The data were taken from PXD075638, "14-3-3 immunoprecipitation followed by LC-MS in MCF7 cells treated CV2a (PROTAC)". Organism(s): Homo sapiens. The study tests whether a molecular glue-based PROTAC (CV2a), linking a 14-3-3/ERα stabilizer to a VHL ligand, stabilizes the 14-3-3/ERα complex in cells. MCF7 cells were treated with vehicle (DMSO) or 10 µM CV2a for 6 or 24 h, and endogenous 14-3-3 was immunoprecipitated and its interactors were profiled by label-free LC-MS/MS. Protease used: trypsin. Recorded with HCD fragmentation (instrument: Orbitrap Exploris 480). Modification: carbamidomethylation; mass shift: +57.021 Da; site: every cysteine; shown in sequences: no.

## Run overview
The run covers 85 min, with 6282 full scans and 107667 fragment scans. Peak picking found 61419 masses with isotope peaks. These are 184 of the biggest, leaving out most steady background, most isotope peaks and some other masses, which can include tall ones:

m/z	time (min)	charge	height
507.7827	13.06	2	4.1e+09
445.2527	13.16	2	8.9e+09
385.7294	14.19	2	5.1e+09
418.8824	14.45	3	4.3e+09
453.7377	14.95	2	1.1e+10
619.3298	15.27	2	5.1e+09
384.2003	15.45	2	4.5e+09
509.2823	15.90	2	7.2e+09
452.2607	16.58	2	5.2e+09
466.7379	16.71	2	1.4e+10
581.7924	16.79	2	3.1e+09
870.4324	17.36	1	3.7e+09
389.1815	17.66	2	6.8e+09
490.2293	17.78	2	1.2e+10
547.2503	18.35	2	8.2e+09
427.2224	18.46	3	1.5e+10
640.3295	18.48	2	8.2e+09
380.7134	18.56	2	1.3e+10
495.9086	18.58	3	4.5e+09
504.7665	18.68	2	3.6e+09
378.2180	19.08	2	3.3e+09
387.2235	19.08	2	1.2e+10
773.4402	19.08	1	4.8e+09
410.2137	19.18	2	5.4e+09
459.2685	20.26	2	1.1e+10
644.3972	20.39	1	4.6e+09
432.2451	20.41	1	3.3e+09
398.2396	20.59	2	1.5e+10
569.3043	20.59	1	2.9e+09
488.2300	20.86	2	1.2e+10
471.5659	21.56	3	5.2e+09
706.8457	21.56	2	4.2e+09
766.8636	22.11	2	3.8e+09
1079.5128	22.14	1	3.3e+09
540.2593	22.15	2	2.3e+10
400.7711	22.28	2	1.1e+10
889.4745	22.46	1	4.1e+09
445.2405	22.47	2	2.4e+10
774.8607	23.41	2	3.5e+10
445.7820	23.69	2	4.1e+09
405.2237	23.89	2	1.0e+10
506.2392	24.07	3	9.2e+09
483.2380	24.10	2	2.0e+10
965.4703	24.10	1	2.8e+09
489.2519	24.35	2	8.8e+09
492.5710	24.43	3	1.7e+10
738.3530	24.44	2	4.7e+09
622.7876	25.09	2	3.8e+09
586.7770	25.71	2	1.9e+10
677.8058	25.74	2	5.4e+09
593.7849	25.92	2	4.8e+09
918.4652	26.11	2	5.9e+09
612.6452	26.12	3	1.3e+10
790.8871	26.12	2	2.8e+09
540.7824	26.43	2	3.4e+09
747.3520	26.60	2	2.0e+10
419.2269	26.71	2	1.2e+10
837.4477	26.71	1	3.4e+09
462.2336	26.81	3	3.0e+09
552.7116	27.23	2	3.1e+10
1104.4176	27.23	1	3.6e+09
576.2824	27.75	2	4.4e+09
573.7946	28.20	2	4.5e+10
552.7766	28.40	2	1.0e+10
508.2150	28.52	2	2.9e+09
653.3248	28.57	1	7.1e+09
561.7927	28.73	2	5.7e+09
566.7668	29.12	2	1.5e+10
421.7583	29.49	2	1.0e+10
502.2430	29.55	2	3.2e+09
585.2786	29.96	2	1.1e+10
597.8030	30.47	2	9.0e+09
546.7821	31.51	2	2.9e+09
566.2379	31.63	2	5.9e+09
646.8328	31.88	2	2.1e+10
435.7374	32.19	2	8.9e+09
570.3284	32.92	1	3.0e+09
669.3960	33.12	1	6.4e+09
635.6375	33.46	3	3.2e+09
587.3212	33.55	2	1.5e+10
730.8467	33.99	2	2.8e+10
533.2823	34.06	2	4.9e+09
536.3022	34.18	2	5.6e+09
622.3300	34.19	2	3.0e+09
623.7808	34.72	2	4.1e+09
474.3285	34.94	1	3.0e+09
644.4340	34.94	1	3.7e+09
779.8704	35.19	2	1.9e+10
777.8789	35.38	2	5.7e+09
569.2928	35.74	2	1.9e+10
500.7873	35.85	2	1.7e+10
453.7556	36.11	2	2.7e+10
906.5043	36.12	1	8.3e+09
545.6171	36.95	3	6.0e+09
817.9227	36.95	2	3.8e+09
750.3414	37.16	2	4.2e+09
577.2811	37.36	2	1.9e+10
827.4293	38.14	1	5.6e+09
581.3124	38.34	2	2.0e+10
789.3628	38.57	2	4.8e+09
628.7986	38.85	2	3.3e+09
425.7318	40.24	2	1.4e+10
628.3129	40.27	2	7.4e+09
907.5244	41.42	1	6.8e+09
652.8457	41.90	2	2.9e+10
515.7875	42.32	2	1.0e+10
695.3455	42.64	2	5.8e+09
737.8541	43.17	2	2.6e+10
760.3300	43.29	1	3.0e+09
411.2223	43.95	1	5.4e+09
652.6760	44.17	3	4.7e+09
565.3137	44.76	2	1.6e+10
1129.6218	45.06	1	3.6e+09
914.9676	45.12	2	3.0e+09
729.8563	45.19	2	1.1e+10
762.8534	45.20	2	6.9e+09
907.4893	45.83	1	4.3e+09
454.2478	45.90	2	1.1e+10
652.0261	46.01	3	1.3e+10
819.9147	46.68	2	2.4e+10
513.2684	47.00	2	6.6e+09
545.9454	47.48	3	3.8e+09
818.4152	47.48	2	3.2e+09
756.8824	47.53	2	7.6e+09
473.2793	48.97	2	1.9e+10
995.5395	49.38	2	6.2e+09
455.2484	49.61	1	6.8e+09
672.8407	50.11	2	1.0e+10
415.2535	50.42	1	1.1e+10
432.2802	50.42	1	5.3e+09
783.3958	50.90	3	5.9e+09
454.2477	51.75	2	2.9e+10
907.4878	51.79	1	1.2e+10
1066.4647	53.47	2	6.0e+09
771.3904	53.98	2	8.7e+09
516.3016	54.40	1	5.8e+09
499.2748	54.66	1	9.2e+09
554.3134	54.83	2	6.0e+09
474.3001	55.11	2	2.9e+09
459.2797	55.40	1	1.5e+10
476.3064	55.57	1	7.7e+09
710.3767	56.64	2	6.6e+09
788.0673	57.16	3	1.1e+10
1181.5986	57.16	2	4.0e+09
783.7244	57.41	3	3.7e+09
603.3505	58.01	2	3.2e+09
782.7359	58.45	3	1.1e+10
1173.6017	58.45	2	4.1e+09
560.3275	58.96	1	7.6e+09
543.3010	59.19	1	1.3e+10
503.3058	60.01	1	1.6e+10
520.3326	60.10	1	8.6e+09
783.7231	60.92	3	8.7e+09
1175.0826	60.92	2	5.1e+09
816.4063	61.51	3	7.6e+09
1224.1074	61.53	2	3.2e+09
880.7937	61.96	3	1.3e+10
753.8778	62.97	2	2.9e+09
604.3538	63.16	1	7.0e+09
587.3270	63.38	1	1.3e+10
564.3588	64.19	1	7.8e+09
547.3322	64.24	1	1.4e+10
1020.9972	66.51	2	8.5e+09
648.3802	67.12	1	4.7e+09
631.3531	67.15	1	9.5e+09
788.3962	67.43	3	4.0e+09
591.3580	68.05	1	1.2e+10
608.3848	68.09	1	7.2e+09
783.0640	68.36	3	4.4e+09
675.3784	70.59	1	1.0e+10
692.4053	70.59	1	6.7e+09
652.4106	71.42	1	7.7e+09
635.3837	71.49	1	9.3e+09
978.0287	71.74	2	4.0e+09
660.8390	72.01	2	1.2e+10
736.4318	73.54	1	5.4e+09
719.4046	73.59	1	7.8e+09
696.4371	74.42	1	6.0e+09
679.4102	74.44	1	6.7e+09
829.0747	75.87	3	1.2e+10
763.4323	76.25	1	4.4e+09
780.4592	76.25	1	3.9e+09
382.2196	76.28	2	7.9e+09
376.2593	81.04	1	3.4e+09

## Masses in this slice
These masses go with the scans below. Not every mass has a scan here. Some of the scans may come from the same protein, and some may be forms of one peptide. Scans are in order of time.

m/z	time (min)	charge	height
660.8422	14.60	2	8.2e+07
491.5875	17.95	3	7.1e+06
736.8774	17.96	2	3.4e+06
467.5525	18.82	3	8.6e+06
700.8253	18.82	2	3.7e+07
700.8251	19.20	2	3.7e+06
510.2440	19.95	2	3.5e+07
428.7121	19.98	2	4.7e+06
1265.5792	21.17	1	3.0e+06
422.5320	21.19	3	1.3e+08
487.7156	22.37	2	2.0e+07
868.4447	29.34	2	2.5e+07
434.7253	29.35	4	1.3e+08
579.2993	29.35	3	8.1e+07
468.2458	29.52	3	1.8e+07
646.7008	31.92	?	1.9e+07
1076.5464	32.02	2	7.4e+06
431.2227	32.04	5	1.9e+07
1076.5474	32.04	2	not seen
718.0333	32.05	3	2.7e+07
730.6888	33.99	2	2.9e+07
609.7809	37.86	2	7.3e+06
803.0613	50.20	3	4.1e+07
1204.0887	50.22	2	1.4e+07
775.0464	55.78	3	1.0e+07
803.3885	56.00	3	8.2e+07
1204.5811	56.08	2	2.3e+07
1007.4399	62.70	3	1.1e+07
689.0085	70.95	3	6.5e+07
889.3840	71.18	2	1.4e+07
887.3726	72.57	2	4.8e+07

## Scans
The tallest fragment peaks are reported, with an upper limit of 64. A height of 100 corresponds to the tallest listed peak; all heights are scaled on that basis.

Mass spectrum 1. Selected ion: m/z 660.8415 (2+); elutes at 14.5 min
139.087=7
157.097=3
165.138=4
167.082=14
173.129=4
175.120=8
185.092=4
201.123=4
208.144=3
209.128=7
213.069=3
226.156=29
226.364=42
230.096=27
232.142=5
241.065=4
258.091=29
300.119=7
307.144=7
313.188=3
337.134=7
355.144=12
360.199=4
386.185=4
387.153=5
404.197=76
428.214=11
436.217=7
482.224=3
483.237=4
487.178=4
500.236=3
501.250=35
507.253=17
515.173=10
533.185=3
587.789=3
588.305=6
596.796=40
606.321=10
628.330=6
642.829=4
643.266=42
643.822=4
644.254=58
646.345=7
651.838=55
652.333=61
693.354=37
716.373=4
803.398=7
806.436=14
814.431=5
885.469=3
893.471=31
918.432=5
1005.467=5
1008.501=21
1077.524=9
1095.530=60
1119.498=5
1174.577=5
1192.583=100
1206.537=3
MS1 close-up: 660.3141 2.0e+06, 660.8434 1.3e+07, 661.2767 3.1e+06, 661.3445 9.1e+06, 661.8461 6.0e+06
Best candidate: KPSDSLSVASSSR
Confidence: very strong, 99%
Protein: Protein FAM83B (FAM83B, Q5T0W9)
Fragment matches: 157.097: int PS-28, 167.082: int PS-18, 173.129: int SL-28, 175.120: y1, 185.092: int PS, 201.123: int SL, 208.144: b2-18, 209.128: b2-17, 226.156: b2, 300.119: int PSD, 313.188: b3, 387.153: int PSDS, 428.214: b4, 436.217: y4, 500.236: int PSDSL, 507.253: y5, 587.789: y12-18^2, 588.305: y6-18, 596.796: y12^2, 606.321: y6, 628.330: b6, 651.838: p-18^2, 652.333: p-17^2, 693.354: y7, 806.436: y8, 814.431: b8, 885.469: b9, 893.471: y9, 1008.501: y10, 1077.524: y11-18, 1095.530: y11, 1174.577: y12-18, 1192.583: y12

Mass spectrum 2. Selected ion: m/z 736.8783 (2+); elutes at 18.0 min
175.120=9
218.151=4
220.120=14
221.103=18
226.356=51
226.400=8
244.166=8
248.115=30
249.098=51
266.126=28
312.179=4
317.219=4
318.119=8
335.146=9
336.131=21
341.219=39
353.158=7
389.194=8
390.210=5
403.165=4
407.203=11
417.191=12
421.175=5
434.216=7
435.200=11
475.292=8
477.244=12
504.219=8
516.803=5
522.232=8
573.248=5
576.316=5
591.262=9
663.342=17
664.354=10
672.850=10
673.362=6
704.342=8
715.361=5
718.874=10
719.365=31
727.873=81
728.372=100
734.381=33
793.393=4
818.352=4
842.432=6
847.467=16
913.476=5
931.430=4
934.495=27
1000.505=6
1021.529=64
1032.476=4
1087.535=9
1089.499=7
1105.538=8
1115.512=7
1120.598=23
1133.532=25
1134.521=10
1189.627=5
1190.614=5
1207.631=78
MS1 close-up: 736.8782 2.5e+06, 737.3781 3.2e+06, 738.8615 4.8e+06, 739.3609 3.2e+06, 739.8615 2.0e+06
Best candidate: QHSVSSLASVSSQR
Confidence: very strong, 99%
Protein: Protein FAM83B (FAM83B, Q5T0W9)
Fragment matches: 175.120: y1, 248.115: b2-18, 249.098: b2-17, 266.126: b2, 335.146: b3-18, 336.131: b3-17, 353.158: b3, 390.210: y3, 434.216: b4-18, 435.200: b4-17, 477.244: y4, 522.232: b5-17, 576.316: y5, 663.342: y6, 672.850: y13^2, 727.873: p-18^2, 728.372: p-17^2, 734.381: y7, 793.393: b8-17, 847.467: y8, 934.495: y9, 1021.529: y10, 1120.598: y11, 1189.627: y12-18, 1190.614: y12-17, 1207.631: y12

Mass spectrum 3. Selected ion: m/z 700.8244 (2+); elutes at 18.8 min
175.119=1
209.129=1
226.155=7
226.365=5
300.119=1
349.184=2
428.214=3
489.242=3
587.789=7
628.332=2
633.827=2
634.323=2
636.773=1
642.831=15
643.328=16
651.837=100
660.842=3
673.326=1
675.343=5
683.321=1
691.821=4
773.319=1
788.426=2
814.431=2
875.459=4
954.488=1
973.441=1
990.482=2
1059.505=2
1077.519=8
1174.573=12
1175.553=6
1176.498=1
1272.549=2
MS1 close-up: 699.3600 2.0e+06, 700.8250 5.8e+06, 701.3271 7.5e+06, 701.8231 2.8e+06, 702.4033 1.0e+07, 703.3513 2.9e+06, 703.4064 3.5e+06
Against scan 1, the neutral mass is about 79.97 Da heavier. Shared peaks include that scan's b2, b4, b6, b8 and y1. Shifted by that mass, divided by the ion's charge: that scan's y7 to 773.319, y9 to 973.441, y12 to 1272.549, y12^2 to 636.773.
Best candidate: KPSDSLSVAS[+79.9663]SSR
Confidence: strong, 90%
Protein: Protein FAM83B (FAM83B, Q5T0W9)
Fragment matches: 175.119: y1, 209.129: b2-17, 226.155: b2, 300.119: int PSD, 349.184: y3, 428.214: b4, 489.242: y5-98, 587.789: y12-98^2, 628.332: b6, 636.773: y12^2, 651.837: p-98^2, 675.343: y7-98, 691.821: p-18^2, 773.319: y7, 788.426: y8-98, 814.431: b8, 875.459: y9-98, 954.488: b10-98, 973.441: y9, 990.482: y10-98, 1077.519: y11-98, 1174.573: y12-98, 1272.549: y12

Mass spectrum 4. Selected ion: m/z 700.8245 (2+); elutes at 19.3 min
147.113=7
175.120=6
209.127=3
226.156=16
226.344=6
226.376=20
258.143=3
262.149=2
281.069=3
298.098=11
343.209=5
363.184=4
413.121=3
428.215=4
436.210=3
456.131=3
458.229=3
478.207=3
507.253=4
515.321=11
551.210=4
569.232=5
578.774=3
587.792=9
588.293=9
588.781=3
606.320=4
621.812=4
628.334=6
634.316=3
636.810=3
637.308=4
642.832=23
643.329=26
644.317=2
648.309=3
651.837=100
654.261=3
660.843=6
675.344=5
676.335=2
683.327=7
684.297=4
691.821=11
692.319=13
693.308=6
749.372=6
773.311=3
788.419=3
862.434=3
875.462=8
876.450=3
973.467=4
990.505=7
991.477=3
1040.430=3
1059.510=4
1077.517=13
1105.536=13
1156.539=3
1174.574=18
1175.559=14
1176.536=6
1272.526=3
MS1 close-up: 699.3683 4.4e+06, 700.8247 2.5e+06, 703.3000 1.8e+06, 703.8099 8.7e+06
Same precursor as scan 3. A modification may sit on another residue here, which would move the fragments between the two sites. Recurring here: that scan's b2, b4, b6, y1, y7 and y12.
Best candidate: KPSDSLS[+79.9663]VASSSR
Confidence: very strong, 99%
Protein: Protein FAM83B (FAM83B, Q5T0W9)
Fragment matches: 175.120: y1, 209.127: b2-17, 226.156: b2, 258.143: int VAS, 262.149: y2, 428.215: b4, 436.210: y4, 478.207: y9-18^2, 507.253: y5, 587.792: y12-98^2, 588.293: y12-98^2+i, 606.320: y6, 628.334: b6, 651.837: p-98^2, 675.344: y7-98, 691.821: p-18^2, 692.319: p-17^2, 773.311: y7, 788.419: y8-98, 875.462: y9-98, 1077.517: y11-98, 1174.574: y12-98, 1272.526: y12

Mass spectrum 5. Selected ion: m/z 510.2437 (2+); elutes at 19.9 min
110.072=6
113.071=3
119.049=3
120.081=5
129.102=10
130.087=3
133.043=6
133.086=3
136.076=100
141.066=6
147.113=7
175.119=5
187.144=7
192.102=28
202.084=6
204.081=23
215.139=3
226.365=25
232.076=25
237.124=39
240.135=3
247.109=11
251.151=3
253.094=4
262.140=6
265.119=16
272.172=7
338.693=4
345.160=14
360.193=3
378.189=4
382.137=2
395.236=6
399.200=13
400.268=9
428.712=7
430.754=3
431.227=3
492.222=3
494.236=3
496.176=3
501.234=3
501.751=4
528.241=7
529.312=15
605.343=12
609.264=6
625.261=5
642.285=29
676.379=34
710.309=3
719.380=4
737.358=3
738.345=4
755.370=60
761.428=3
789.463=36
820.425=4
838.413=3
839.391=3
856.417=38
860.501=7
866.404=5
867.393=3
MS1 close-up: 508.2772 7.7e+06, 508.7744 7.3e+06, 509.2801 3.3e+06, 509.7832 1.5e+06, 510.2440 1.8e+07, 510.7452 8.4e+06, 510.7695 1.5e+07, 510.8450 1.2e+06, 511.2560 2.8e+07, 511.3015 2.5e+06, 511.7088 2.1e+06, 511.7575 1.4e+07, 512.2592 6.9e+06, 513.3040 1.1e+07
Best candidate: YTLNEHDK
Confidence: very strong, 99%
Protein: Protein FAM83B (FAM83B, Q5T0W9)
Fragment matches: 110.072: imm H, 129.102: y1-18, 130.087: y1-17, 136.076: imm Y, 147.113: y1, 187.144: int TL-28, 215.139: int TL, 237.124: a2, 247.109: b2-18, 253.094: int HD, 262.140: y2, 265.119: b2, 360.193: b3-18, 378.189: y6^2, 382.137: int EHD, 399.200: y3, 428.712: y7^2, 494.236: int LNEH, 496.176: int NEHD, 501.234: p-18^2, 528.241: y4, 625.261: y5-17, 642.285: y5, 737.358: y6-18, 738.345: y6-17, 755.370: y6, 838.413: y7-18, 839.391: y7-17, 856.417: y7

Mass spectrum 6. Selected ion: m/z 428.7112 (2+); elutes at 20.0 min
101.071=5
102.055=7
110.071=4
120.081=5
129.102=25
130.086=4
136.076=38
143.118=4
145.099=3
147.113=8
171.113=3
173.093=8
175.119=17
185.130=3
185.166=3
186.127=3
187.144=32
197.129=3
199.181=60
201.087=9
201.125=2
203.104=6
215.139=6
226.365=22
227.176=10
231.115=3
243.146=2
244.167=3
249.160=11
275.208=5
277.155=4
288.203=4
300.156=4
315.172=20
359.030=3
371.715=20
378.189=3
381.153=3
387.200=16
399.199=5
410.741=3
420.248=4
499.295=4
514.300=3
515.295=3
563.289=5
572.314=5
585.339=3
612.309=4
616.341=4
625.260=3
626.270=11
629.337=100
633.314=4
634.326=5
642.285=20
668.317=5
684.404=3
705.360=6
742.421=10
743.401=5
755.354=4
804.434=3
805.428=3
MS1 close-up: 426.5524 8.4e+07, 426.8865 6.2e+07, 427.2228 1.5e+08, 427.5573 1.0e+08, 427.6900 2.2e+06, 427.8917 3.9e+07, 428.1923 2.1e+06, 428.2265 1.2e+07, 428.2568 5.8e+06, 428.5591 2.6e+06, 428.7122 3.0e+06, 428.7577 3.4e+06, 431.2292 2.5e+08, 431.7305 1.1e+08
Against scan 5, the neutral mass is about 163.06 Da lighter. Shared peaks include that scan's y1, y3, y5 and y6^2.
Best candidate: TLNEHDK
Confidence: weak, 60%
Protein: Protein FAM83B (FAM83B, Q5T0W9), if the peptide is right
Fragment matches: 102.055: imm E, 110.071: imm H, 129.102: y1-18, 130.086: y1-17, 147.113: y1, 187.144: a2, 197.129: b2-18, 215.139: b2, 378.189: y6^2, 399.199: y3, 625.260: y5-17, 642.285: y5

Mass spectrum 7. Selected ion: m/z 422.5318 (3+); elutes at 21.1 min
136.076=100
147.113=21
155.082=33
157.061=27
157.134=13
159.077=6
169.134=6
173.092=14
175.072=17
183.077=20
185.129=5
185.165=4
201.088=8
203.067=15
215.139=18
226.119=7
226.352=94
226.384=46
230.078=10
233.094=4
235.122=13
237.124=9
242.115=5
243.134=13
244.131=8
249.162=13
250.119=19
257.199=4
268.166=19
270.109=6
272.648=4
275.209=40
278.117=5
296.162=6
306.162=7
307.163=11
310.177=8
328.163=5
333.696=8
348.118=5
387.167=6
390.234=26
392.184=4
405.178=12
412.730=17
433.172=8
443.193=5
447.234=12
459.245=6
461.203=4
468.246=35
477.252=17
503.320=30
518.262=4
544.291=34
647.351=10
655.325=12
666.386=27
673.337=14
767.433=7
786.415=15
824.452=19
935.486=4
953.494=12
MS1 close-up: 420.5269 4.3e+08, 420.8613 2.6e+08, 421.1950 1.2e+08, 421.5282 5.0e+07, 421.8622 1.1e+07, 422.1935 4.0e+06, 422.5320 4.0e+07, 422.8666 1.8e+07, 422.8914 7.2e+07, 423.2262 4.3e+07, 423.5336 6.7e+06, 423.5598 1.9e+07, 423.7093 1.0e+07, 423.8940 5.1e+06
Best candidate: SDNYIEPHYK
Confidence: very strong, 99%
Protein: Protein FAM83B (FAM83B, Q5T0W9)
Fragment matches: 136.076: imm Y, 147.113: y1, 175.072: a2, 203.067: b2, 272.648: y4^2, 310.177: y2, 328.163: y5-18^2, 447.234: y3, 544.291: y4, 655.325: y5-18, 673.337: y5, 786.415: y6
Further peaks fit a co-eluting peptide: EAIEGTYIDKK, charge 3, m/z 422.89; its peaks: 201.088: b2, 275.209: y2, 390.234: y3, 503.320: y4, 666.386: y5, 767.433: y6, 824.452: y7, 953.494: y8

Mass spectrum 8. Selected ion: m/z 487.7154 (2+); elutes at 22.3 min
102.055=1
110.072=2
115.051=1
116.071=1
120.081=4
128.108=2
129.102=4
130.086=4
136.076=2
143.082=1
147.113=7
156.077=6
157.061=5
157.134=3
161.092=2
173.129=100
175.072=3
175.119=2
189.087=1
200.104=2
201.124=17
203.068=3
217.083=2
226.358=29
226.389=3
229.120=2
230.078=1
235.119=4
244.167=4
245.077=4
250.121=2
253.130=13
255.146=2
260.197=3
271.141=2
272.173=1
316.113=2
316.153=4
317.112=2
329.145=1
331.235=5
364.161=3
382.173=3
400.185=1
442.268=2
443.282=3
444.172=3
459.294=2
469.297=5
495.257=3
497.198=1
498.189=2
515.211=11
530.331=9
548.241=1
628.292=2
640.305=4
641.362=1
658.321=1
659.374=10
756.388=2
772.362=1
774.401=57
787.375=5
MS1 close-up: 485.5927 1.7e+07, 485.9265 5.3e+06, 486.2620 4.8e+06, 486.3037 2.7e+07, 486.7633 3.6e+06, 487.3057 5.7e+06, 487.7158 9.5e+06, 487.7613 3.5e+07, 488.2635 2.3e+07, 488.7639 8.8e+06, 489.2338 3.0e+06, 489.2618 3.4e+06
Relative to scan 7, the neutral mass is about 291.16 Da lighter. The peaks in common include scan 7's b2. Moved by the same mass: scan 7's y3 to 156.077 (y1 here), y4 to 253.130 (y2 here), y5 to 382.173 (y3 here), y6 to 495.257 (y4 here).
Best candidate: SDNYIEPH
Confidence: strong, 90%
Protein: Protein FAM83B (FAM83B, Q5T0W9)
Fragment matches: 102.055: imm E, 110.072: imm H, 136.076: imm Y, 156.077: y1, 175.072: a2, 203.068: b2, 235.119: y2-18, 253.130: y2, 317.112: b3, 364.161: y3-18, 382.173: y3, 495.257: y4, 640.305: y5-18, 658.321: y5, 772.362: y6

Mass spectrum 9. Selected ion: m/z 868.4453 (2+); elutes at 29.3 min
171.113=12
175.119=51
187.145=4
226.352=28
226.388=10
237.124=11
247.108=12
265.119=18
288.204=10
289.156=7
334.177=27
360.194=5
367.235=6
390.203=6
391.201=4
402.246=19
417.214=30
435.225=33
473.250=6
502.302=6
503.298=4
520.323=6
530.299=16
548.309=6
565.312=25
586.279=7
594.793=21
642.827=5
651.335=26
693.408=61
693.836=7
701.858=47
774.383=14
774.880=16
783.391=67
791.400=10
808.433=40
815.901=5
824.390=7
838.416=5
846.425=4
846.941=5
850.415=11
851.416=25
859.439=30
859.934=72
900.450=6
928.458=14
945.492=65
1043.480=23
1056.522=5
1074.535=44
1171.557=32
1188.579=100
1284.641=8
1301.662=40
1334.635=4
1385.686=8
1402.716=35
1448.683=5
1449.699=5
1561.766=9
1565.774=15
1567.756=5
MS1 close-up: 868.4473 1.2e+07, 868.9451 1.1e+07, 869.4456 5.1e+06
Best candidate: GIYTLNEHDKYNIR
Confidence: very strong, 99%
Protein: Protein FAM83B (FAM83B, Q5T0W9)
Fragment matches: 171.113: b2, 175.119: y1, 237.124: int YT-28, 247.108: int YT-18, 265.119: int YT, 288.204: y2, 334.177: b3, 391.201: int YNI, 402.246: y3, 417.214: b4-18, 435.225: b4, 473.250: y7^2, 530.299: b5-18, 548.309: b5, 565.312: y4, 594.793: y9^2, 642.827: y10-17^2, 651.335: y10^2, 693.408: y5, 701.858: y11^2, 774.383: y12-18^2, 774.880: y12-17^2, 783.391: y12^2, 791.400: b7, 808.433: y6, 859.439: p-18^2, 859.934: p-17^2, 928.458: b8, 945.492: y7, 1043.480: b9, 1056.522: y8-18, 1074.535: y8, 1188.579: y9, 1284.641: y10-17, 1301.662: y10, 1334.635: b11, 1385.686: y11-17, 1402.716: y11, 1448.683: b12, 1561.766: b13, 1565.774: y12

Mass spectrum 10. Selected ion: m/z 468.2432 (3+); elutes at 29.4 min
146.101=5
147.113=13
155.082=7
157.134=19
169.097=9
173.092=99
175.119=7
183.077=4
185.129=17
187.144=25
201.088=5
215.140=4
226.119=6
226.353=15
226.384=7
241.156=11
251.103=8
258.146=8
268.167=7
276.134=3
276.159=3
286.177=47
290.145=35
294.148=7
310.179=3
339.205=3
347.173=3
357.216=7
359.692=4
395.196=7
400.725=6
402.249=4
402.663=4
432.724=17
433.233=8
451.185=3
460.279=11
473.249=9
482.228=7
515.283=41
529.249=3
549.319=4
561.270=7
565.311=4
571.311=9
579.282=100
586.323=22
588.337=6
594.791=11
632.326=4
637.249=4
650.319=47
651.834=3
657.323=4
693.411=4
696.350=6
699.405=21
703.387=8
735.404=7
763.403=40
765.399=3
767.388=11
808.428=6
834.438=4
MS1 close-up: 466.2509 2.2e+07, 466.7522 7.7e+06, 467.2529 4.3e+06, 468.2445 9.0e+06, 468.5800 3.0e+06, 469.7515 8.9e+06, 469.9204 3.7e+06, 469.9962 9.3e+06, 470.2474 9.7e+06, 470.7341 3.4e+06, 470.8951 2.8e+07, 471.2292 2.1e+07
Compared with scan 9, this peptide measures about 333.17 Da lighter. Shared peaks include scan 9's y1, y3, y4, y5, y6, y7^2 and y9^2. Moved by the same mass: scan 9's b5 to 215.140 (b2 here).
Best candidate: TLNEHDKYNIR
Confidence: moderate, 80%
Protein: Protein FAM83B (FAM83B, Q5T0W9), if the peptide is right
Fragment matches: 175.119: y1, 187.144: a2, 215.140: b2, 402.249: y3, 473.249: y7^2, 565.311: y4, 594.791: y9^2, 693.411: y5, 808.428: y6

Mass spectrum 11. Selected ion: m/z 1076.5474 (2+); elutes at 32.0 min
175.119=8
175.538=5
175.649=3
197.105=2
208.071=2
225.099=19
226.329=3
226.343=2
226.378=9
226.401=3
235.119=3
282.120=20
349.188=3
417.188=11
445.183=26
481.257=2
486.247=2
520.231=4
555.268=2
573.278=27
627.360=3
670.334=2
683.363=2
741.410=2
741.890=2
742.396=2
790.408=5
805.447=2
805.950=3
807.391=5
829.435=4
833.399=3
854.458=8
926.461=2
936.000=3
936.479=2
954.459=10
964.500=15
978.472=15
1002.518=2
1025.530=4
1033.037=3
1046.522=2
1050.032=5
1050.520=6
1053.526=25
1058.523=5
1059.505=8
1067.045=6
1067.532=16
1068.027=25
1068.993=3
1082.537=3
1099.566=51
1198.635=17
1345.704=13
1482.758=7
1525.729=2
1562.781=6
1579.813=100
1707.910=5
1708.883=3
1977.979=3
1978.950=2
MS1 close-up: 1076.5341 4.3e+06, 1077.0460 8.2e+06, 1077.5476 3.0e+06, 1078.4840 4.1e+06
Best candidate: SHGYKPHFVPNFNGPNAIR
Confidence: very strong, 99%
Protein: Protein FAM83B (FAM83B, Q5T0W9)
Fragment matches: 175.119: y1, 197.105: a2, 225.099: b2, 235.119: int PH, 282.120: b3, 349.188: int GYK, 417.188: a4, 445.183: b4, 481.257: int PHFV, 486.247: int HGYK, 555.268: b5-18, 573.278: b5, 627.360: y6, 670.334: b6, 741.890: y13^2, 742.396: y13^2+i, 790.408: y14^2, 807.391: b7, 854.458: y15^2, 926.461: a8, 954.459: b8, 964.500: y17^2, 1002.518: y9, 1025.530: a9, 1033.037: y18^2, 1053.526: b9, 1067.532: p-18^2, 1068.027: p-17^2, 1082.537: y10-17, 1099.566: y10, 1198.635: y11, 1345.704: y12, 1482.758: y13, 1525.729: b13, 1562.781: y14-17, 1579.813: y14, 1707.910: y15, 1977.979: b18

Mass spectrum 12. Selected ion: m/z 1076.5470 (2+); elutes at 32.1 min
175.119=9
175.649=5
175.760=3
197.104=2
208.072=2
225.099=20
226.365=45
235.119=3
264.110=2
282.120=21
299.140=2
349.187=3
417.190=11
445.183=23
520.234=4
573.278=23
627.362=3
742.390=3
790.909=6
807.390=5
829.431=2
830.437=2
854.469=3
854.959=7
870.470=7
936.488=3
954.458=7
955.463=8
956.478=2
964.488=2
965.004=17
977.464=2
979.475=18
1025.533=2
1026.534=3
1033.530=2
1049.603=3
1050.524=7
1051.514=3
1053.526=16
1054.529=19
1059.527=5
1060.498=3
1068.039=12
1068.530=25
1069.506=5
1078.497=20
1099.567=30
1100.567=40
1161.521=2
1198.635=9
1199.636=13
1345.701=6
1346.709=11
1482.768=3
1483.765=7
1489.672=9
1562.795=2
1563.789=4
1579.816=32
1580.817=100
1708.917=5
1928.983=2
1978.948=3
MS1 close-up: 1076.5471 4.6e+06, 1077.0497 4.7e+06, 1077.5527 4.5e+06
The same precursor as scan 11 and at about the same time. Recurring here: scan 11's b9, y1, y6, y10, y11, y12, y13 and y14.
Best candidate: SHGYKPHFVPNFNGPNAIR
Confidence: very strong, 99%
Protein: Protein FAM83B (FAM83B, Q5T0W9)
Fragment matches: 175.119: y1, 197.104: a2, 225.099: b2, 264.110: b3-18, 282.120: b3, 349.187: int GYK, 417.190: a4, 445.183: b4, 573.278: b5, 627.362: y6, 807.390: b7, 954.458: b8, 955.463: b8+i, 1025.533: a9, 1026.534: a9+i, 1053.526: b9, 1054.529: b9+i, 1068.039: p-17^2, 1099.567: y10, 1100.567: y10+i, 1198.635: y11, 1199.636: y11+i, 1345.701: y12, 1482.768: y13, 1562.795: y14-17, 1579.816: y14

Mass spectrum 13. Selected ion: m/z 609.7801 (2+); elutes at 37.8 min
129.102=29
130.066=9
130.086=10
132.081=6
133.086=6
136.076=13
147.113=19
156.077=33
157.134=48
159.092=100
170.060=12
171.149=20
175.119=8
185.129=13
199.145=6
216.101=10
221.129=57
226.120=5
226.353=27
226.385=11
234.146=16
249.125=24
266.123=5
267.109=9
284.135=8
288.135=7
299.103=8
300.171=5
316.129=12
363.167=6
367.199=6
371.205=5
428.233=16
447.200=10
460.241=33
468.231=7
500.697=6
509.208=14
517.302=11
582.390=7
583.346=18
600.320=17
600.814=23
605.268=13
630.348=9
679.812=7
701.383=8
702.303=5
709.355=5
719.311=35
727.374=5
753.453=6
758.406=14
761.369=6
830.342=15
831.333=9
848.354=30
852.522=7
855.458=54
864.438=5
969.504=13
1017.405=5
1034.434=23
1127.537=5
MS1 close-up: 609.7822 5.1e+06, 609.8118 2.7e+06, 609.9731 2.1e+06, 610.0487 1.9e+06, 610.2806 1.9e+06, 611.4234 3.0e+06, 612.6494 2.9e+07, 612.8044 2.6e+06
Best candidate: ALWENGTYQH
Confidence: very strong, 99%
Protein: Protein FAM83B (FAM83B, Q5T0W9)
Fragment matches: 136.076: imm Y, 156.077: y1, 157.134: a2, 159.092: imm W, 185.129: b2, 266.123: y2-18, 267.109: y2-17, 284.135: y2, 371.205: b3, 447.200: y3, 509.208: y8-17^2, 605.268: y5, 719.311: y6, 830.342: y7-18, 831.333: y7-17, 848.354: y7, 1017.405: y8-17, 1034.434: y8

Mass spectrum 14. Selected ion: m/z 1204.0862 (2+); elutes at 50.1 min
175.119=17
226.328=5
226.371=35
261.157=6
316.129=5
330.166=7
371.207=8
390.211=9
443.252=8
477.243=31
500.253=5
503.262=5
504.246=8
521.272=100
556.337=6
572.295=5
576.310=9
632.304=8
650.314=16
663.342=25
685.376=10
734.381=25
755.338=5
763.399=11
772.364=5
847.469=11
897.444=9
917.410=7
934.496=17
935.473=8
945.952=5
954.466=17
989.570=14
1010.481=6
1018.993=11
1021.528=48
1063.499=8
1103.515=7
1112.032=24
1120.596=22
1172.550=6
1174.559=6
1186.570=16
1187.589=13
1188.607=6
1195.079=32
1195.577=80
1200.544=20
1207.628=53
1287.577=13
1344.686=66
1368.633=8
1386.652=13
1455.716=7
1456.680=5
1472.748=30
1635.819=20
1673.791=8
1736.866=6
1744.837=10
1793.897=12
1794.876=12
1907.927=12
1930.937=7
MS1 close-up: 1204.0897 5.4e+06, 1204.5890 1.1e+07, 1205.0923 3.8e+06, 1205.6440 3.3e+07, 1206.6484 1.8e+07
Compared with scan 2, this peptide measures about 934.42 Da heavier. The peaks in common include scan 2's y5, y6, y7, y8, y9, y10, y11 and y12. Shifted by that mass: that scan's b2 to 1200.544 (b10 here), b3 to 1287.577 (b11 here).
Best candidate: ALWENGTYQHSVSSLASVSSQR
Confidence: very strong, 99%
Protein: Protein FAM83B (FAM83B, Q5T0W9)
Fragment matches: 175.119: y1, 316.129: int WE, 371.207: b3, 390.211: y3, 477.243: y4, 500.253: b4, 576.310: y5, 663.342: y6, 734.381: y7, 755.338: b7-17, 772.364: b7, 847.469: y8, 897.444: y17^2, 917.410: b8-18, 934.496: y9, 945.952: y18-17^2, 954.466: y18^2, 1010.481: y19-17^2, 1018.993: y19^2, 1021.528: y10, 1063.499: b9, 1103.515: y20-17^2, 1112.032: y20^2, 1120.596: y11, 1172.550: a10, 1195.079: p-18^2, 1195.577: p-17^2, 1200.544: b10, 1207.628: y12, 1287.577: b11, 1344.686: y13, 1368.633: b12-18, 1386.652: b12, 1455.716: y14-17, 1472.748: y14, 1635.819: y15, 1673.791: b15, 1736.866: y16, 1744.837: b16, 1793.897: y17, 1907.927: y18, 1930.937: b18

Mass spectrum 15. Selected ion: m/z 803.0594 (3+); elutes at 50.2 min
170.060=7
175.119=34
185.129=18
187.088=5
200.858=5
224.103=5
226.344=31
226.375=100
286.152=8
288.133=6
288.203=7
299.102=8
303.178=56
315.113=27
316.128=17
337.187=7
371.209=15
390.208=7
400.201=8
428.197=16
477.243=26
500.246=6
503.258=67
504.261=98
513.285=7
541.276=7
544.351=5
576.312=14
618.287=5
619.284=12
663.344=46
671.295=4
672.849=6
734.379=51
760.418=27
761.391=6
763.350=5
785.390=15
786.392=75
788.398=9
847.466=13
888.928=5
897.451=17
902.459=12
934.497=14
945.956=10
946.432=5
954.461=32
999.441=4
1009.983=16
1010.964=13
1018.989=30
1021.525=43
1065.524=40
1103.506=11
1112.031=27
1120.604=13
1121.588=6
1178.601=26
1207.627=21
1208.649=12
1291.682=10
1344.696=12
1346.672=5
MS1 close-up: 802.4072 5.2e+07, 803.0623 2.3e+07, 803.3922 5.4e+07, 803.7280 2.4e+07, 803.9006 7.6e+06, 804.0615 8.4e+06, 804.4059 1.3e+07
The same neutral mass as scan 14, at another charge and at about the same time. Shared peaks include that scan's y10, y11, y12, y13, y17^2, y18^2, y19^2 and y20^2.
Best candidate: ALWENGTYQHSVSSLASVSSQR
Confidence: very strong, 99%
Protein: Protein FAM83B (FAM83B, Q5T0W9)
Fragment matches: 175.119: y1, 185.129: b2, 286.152: y2-17, 288.133: int WE-28, 303.178: y2, 316.128: int WE, 371.209: b3, 390.208: y3, 477.243: y4, 500.246: b4, 576.312: y5, 663.344: y6, 672.849: y13^2, 734.379: y7, 847.466: y8, 888.928: y17-17^2, 897.451: y17^2, 934.497: y9, 945.956: y18-17^2, 954.461: y18^2, 1009.983: y19-18^2, 1018.989: y19^2, 1021.525: y10, 1103.506: y20-17^2, 1112.031: y20^2, 1120.604: y11, 1207.627: y12, 1344.696: y13

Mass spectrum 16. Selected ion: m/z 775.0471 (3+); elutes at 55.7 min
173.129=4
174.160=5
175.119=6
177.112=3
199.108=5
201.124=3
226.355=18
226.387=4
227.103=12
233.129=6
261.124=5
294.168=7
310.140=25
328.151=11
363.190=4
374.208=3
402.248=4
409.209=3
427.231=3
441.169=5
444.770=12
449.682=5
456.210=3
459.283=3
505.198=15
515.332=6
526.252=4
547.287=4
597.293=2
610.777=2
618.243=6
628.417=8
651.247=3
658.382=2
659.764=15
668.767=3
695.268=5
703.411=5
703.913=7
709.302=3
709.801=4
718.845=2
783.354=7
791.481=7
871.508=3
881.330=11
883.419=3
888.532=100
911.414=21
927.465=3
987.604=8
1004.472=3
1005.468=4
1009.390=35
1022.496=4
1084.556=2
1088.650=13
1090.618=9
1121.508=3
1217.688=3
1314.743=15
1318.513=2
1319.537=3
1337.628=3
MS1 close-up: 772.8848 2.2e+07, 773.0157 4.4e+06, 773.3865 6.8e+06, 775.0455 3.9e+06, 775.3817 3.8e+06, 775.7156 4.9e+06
Best candidate: RHS[+79.9663]YAGEQPETVPYLLLNR
Confidence: very strong, 98%
Protein: Protein FAM83B (FAM83B, Q5T0W9)
Fragment matches: 173.129: int TV-28, 175.119: y1, 199.108: int PE-28, 201.124: int TV, 227.103: int PE, 233.129: int PY-28, 261.124: int PY, 294.168: b2, 310.140: int PET-18, 328.151: int PET, 363.190: b3-98, 374.208: int PYL, 402.248: y3, 441.169: b7^2, 444.770: y7^2, 456.210: b8-98^2, 505.198: b8^2, 515.332: y4, 526.252: b4-98, 597.293: b5-98, 618.243: b10^2, 628.417: y5, 659.764: b11-18^2, 668.767: b11^2, 695.268: b5, 709.302: b12-18^2, 709.801: b12-18^2+i, 783.354: b7-98, 791.481: y6, 871.508: y7-17, 881.330: b7, 888.532: y7, 911.414: b8-98, 987.604: y8, 1009.390: b8, 1088.650: y9, 1217.688: y10, 1314.743: y11, 1318.513: b11-18, 1337.628: b12-98

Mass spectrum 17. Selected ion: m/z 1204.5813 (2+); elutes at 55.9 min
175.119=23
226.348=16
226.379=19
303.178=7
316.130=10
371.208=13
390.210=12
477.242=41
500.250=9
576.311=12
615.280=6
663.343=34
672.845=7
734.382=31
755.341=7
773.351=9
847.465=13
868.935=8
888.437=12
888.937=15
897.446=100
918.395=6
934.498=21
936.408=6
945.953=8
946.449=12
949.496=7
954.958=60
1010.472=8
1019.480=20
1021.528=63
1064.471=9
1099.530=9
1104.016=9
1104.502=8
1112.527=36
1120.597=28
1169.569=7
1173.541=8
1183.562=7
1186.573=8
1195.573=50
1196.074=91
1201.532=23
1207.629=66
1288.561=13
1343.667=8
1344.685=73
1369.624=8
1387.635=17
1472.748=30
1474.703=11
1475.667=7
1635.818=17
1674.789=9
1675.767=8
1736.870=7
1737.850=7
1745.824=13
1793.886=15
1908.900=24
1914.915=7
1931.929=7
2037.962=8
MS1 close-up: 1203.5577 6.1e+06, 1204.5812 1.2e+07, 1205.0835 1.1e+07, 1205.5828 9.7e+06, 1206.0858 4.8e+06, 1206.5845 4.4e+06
Compared with scan 14, the neutral mass is about 0.99 Da heavier. Recurring here: scan 14's y11, y12, y13, y14, y15, y16, y17 and y17^2. Moved by the same mass: that scan's b7 to 773.351, b9 to 1064.471, b10 to 1201.532, b11 to 1288.561, b12 to 1387.635.
Best candidate: ALWEN[+0.9840]GTYQHSVSSLASVSSQR
Confidence: very strong, 99%
Protein: Protein FAM83B (FAM83B, Q5T0W9)
Fragment matches: 175.119: y1, 303.178: y2, 316.130: int WE, 371.208: b3, 390.210: y3, 477.242: y4, 500.250: b4, 576.311: y5, 615.280: b5, 663.343: y6, 672.845: y13^2, 734.382: y7, 755.341: b7-18, 773.351: b7, 847.465: y8, 868.935: y16^2, 888.437: y17-18^2, 888.937: y17-17^2, 897.446: y17^2, 918.395: b8-18, 934.498: y9, 936.408: b8, 945.953: y18-18^2, 946.449: y18-17^2, 954.958: y18^2, 1010.472: y19-18^2, 1019.480: y19^2, 1021.528: y10, 1064.471: b9, 1104.016: y20-17^2, 1112.527: y20^2, 1120.597: y11, 1173.541: a10, 1195.573: p-18^2, 1196.074: p-17^2, 1201.532: b10, 1207.629: y12, 1288.561: b11, 1344.685: y13, 1369.624: b12-18, 1387.635: b12, 1472.748: y14, 1635.818: y15, 1674.789: b15, 1736.870: y16, 1745.824: b16, 1793.886: y17, 1908.900: y18, 1931.929: b18, 2037.962: y19

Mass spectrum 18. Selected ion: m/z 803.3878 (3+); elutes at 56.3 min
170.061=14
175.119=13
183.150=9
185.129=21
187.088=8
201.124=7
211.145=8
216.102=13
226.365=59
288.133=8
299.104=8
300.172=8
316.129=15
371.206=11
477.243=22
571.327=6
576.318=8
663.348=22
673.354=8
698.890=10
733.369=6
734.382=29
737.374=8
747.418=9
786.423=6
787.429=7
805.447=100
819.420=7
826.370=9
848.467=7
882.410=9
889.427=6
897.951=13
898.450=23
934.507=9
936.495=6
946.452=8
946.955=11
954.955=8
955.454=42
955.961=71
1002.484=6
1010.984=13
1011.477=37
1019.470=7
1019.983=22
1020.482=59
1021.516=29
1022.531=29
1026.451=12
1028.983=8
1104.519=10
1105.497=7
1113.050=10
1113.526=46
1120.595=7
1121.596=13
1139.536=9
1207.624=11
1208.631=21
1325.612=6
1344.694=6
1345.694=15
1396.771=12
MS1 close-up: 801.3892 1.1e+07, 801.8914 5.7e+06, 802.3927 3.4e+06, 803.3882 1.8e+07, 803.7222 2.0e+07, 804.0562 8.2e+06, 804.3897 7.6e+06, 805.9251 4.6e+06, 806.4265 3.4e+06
The same neutral mass as scan 17, in a different charge state and at about the same time. A modification may sit on another residue here, which would move the fragments between the two sites. Recurring here: that scan's y7, y9, y10, y11, y12, y13, y18^2 and y19^2.
Best candidate: ALWENGTYQ[+0.9840]HSVSSLASVSSQR
Confidence: weak, 55%
Next best: ALWEN[+0.9840]GTYQHSVSSLASVSSQR [weak, 45%]
Protein: Protein FAM83B (FAM83B, Q5T0W9)
Fragment matches, taking the likeliest candidate: 175.119: y1, 185.129: b2, 371.206: b3, 477.243: y4, 576.318: y5, 663.348: y6, 734.382: y7, 737.374: y14^2, 889.427: y17-17^2, 897.951: y17^2, 898.450: y17^2+i, 934.507: y9, 946.452: y18-17^2, 946.955: y18-17^2+i, 954.955: y18^2, 1010.984: y19-17^2, 1019.470: y19^2, 1021.516: y10, 1120.595: y11, 1207.624: y12, 1344.694: y13

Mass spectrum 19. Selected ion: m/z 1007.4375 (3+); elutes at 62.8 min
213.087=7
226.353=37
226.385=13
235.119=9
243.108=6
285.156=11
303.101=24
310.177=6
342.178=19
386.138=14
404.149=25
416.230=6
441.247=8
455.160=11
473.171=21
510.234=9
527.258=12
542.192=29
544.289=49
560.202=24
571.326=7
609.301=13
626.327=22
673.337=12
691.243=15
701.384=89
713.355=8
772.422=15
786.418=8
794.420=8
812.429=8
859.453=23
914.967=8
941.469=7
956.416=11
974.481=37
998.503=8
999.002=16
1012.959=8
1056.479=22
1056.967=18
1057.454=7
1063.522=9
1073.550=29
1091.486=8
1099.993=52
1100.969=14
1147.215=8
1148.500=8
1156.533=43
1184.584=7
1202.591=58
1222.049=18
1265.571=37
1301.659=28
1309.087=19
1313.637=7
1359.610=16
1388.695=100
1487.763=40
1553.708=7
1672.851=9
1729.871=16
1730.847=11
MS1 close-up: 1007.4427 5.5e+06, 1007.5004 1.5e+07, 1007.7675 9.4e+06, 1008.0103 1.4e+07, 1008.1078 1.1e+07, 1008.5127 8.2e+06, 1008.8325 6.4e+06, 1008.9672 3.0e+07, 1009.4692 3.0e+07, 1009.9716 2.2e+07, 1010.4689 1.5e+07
Relative to scan 7, the neutral mass is about 1754.72 Da heavier. Recurring here: scan 7's y2, y4, y5 and y6.
Best candidate: [+42.0106]-METSSMLSSLNDECKSDNYIEPHYK
Confidence: very strong, 99%
Protein: Protein FAM83B (FAM83B, Q5T0W9)
Fragment matches: 303.101: b2, 310.177: y2, 386.138: b3-18, 404.149: b3, 473.171: b4-18, 527.258: y4-17, 544.289: y4, 560.202: b5-18, 673.337: y5, 691.243: b6-18, 786.418: y6, 956.416: y15^2, 1012.959: y16^2, 1056.479: y17^2, 1063.522: y8, 1091.486: b10-18, 1099.993: y18^2, 1156.533: y19^2, 1222.049: y20^2, 1265.571: y10, 1309.087: y22^2, 1359.610: y23^2, 1553.708: y12
Further peaks fit a co-eluting peptide: GQVGGQVSVEVDSAPGTDLAK, charge 2, m/z 1007.50; its peaks: 285.156: b3, 342.178: b4, 626.327: b7, 701.384: y7, 713.355: b8, 772.422: y8, 812.429: b9, 859.453: y9, 941.469: b10, 974.481: y10, 1073.550: y11, 1202.591: y12, 1301.659: y13, 1313.637: b14, 1388.695: y14, 1487.763: y15, 1672.851: y17, 1729.871: y18

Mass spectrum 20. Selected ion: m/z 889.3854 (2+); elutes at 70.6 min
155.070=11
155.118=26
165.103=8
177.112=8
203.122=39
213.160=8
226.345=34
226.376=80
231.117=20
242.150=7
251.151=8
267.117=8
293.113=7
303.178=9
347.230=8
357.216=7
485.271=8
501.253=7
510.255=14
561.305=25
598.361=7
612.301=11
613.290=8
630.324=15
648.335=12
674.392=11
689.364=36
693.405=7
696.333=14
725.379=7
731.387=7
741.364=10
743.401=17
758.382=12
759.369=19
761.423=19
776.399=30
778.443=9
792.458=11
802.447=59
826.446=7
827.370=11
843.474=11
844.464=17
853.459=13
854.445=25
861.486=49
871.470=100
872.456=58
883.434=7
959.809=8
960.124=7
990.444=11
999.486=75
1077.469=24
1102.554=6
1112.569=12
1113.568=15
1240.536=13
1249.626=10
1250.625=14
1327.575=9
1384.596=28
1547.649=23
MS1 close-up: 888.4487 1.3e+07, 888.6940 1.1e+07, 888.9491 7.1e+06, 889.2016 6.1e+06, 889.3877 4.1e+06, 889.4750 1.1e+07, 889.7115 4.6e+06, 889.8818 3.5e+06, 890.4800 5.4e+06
Best candidate: VMYGSYSYMWSFEK
Confidence: very strong, 99%
Protein: Protein FAM83B (FAM83B, Q5T0W9)
Fragment matches: 203.122: a2, 231.117: b2, 510.255: y4, 696.333: y5, 827.370: y6, 990.444: y7, 1077.469: y8, 1240.536: y9, 1327.575: y10, 1384.596: y11, 1547.649: y12

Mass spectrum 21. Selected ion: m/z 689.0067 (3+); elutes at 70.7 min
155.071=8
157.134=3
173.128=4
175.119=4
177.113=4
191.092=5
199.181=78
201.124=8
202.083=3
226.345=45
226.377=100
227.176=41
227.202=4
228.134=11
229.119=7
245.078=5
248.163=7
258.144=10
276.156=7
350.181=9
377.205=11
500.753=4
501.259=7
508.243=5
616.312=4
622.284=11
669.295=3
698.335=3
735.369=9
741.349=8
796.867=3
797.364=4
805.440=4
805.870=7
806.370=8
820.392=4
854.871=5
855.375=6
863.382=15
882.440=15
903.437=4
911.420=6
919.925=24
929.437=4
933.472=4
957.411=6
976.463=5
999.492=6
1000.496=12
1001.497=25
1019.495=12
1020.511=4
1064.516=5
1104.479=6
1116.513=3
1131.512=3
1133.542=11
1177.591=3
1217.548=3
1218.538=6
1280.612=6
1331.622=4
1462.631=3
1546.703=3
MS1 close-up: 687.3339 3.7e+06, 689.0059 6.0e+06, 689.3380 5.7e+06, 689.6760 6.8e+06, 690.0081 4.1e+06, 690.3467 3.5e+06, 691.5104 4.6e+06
Best candidate: ILLDESNFNHFLNMTEK
Confidence: very strong, 99%
Protein: Protein FAM83B (FAM83B, Q5T0W9)
Fragment matches: 199.181: a2, 201.124: int LD-28, 202.083: int SN, 227.176: b2, 228.134: int LN, 229.119: int LD, 245.078: int DE, 258.144: y2-18, 276.156: y2, 377.205: y3, 508.243: y4, 622.284: y5, 735.369: y6, 741.349: y12^2, 796.867: y13-18^2, 797.364: y13-17^2, 805.870: y13^2, 806.370: y13^2+i, 854.871: y14-17^2, 855.375: y14-17^2+i, 863.382: y14^2, 882.440: y7, 911.420: y15-17^2, 919.925: y15^2, 976.463: y16^2, 1001.497: y8-18, 1019.495: y8, 1116.513: y9-17, 1133.542: y9, 1280.612: y10

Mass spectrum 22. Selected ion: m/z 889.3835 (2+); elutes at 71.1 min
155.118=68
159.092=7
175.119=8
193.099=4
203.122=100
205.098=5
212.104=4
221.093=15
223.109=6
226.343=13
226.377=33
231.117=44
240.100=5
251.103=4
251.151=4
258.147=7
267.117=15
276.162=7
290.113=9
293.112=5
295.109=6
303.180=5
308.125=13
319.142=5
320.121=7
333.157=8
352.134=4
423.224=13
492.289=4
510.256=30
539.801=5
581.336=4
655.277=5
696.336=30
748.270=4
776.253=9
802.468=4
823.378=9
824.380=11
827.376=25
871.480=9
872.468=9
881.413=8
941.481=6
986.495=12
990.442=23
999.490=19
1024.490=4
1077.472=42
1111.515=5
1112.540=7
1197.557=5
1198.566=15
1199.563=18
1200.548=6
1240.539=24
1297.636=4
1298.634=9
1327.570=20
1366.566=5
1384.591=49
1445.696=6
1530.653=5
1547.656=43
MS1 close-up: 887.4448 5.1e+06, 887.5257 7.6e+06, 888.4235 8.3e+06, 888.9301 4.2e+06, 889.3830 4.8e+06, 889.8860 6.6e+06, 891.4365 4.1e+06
Same precursor as scan 20. Recurring here: scan 20's y5, y6, y7, y8, y9, y10, y11 and y12.
Best candidate: VMYGSYSYMWSFEK
Confidence: very strong, 99%
Protein: Protein FAM83B (FAM83B, Q5T0W9)
Fragment matches: 159.092: imm W, 193.099: int YG-28, 203.122: a2, 221.093: int YG, 223.109: int SY-28, 231.117: b2, 251.103: int SY, 258.147: y2-18, 267.117: int MY-28, 290.113: int YGS-18, 295.109: int MY, 308.125: int YGS, 352.134: int MYG, 423.224: y3, 510.256: y4, 655.277: y10-18^2, 696.336: y5, 827.376: y6, 990.442: y7, 1077.472: y8, 1240.539: y9, 1327.570: y10, 1384.591: y11, 1547.656: y12

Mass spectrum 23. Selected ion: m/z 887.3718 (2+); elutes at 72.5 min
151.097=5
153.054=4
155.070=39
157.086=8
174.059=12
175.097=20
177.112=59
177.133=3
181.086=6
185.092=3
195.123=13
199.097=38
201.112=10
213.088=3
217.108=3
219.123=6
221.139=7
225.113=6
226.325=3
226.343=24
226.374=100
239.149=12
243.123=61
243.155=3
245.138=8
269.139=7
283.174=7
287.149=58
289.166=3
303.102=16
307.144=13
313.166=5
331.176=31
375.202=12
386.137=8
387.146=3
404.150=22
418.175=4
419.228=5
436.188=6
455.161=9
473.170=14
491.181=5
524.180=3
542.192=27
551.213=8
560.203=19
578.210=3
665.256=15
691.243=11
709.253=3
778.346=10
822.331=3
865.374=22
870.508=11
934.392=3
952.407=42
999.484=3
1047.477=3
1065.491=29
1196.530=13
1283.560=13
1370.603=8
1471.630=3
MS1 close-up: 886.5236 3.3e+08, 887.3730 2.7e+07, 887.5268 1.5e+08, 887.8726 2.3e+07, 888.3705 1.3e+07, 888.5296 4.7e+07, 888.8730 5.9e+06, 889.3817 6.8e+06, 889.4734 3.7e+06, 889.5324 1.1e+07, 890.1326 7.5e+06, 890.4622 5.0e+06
Compared with scan 19, the neutral mass is about 1246.56 Da lighter. Shared peaks include scan 19's b2 and b3. Shifted by that mass: scan 19's y12 to 307.144 (y2 here).
Best candidate: [+42.0106]-METSSMLSSLNDECK
Confidence: very strong, 99%
Protein: Protein FAM83B (FAM83B, Q5T0W9)
Fragment matches: 174.059: b1, 303.102: b2, 307.144: y2, 386.137: b3-18, 404.150: b3, 418.175: y3-18, 436.188: y3, 473.170: b4-18, 491.181: b4, 551.213: y4, 560.203: b5-18, 578.210: b5, 665.256: y5, 691.243: b6-18, 709.253: b6, 778.346: y6, 822.331: b7, 865.374: y7, 934.392: y8-18, 952.407: y8, 1047.477: y9-18, 1065.491: y9, 1196.530: y10, 1283.560: y11, 1370.603: y12, 1471.630: y13

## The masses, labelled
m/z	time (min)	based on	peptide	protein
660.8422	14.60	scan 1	KPSDSLSVASSSR	FAM83B
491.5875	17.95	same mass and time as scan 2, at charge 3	QHSVSSLASVSSQR	FAM83B
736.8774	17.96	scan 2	QHSVSSLASVSSQR	FAM83B
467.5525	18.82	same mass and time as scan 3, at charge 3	KPSDSLSVAS[+79.9663]SSR	FAM83B
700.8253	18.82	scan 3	KPSDSLSVAS[+79.9663]SSR	FAM83B
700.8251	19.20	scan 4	KPSDSLS[+79.9663]VASSSR	FAM83B
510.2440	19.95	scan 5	YTLNEHDK	FAM83B
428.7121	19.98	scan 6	TLNEHDK (uncertain)	FAM83B, if the peptide is right
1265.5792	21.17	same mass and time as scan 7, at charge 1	SDNYIEPHYK	FAM83B
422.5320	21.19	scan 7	SDNYIEPHYK	FAM83B
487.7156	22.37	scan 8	SDNYIEPH	FAM83B
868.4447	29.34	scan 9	GIYTLNEHDKYNIR	FAM83B
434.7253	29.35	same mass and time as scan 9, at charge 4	GIYTLNEHDKYNIR	FAM83B
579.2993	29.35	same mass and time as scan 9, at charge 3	GIYTLNEHDKYNIR	FAM83B
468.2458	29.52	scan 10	TLNEHDKYNIR (uncertain)	FAM83B, if the peptide is right
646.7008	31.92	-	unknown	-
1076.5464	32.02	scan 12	SHGYKPHFVPNFNGPNAIR	FAM83B
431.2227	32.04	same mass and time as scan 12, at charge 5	SHGYKPHFVPNFNGPNAIR	FAM83B
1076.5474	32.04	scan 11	SHGYKPHFVPNFNGPNAIR	FAM83B
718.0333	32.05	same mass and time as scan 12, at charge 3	SHGYKPHFVPNFNGPNAIR	FAM83B
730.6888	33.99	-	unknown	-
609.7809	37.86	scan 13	ALWENGTYQH	FAM83B
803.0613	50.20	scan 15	ALWENGTYQHSVSSLASVSSQR	FAM83B
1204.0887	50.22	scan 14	ALWENGTYQHSVSSLASVSSQR	FAM83B
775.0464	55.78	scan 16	RHS[+79.9663]YAGEQPETVPYLLLNR	FAM83B
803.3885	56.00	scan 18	ALWENGTYQ[+0.9840]HSVSSLASVSSQR (site uncertain)	FAM83B
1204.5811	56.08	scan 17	ALWEN[+0.9840]GTYQHSVSSLASVSSQR	FAM83B
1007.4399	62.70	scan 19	[+42.0106]-METSSMLSSLNDECKSDNYIEPHYK	FAM83B
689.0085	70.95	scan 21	ILLDESNFNHFLNMTEK	FAM83B
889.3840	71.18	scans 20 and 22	VMYGSYSYMWSFEK	FAM83B
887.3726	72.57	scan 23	[+42.0106]-METSSMLSSLNDECK	FAM83B

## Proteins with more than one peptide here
- Scans 1, 2, 3, 4, 5, 7, 8, 9, 11, 12, 13, 14, 15, 16, 17, 18, 19, 20, 21, 22 and 23: 14 peptides of Protein FAM83B (FAM83B, Q5T0W9). These scans cover residues 1-25, 178-194, 239-252, 299-320, 341-373, 386-404 and 418-430 of its 1011 residues. Scans 6 and 10 may belong here too.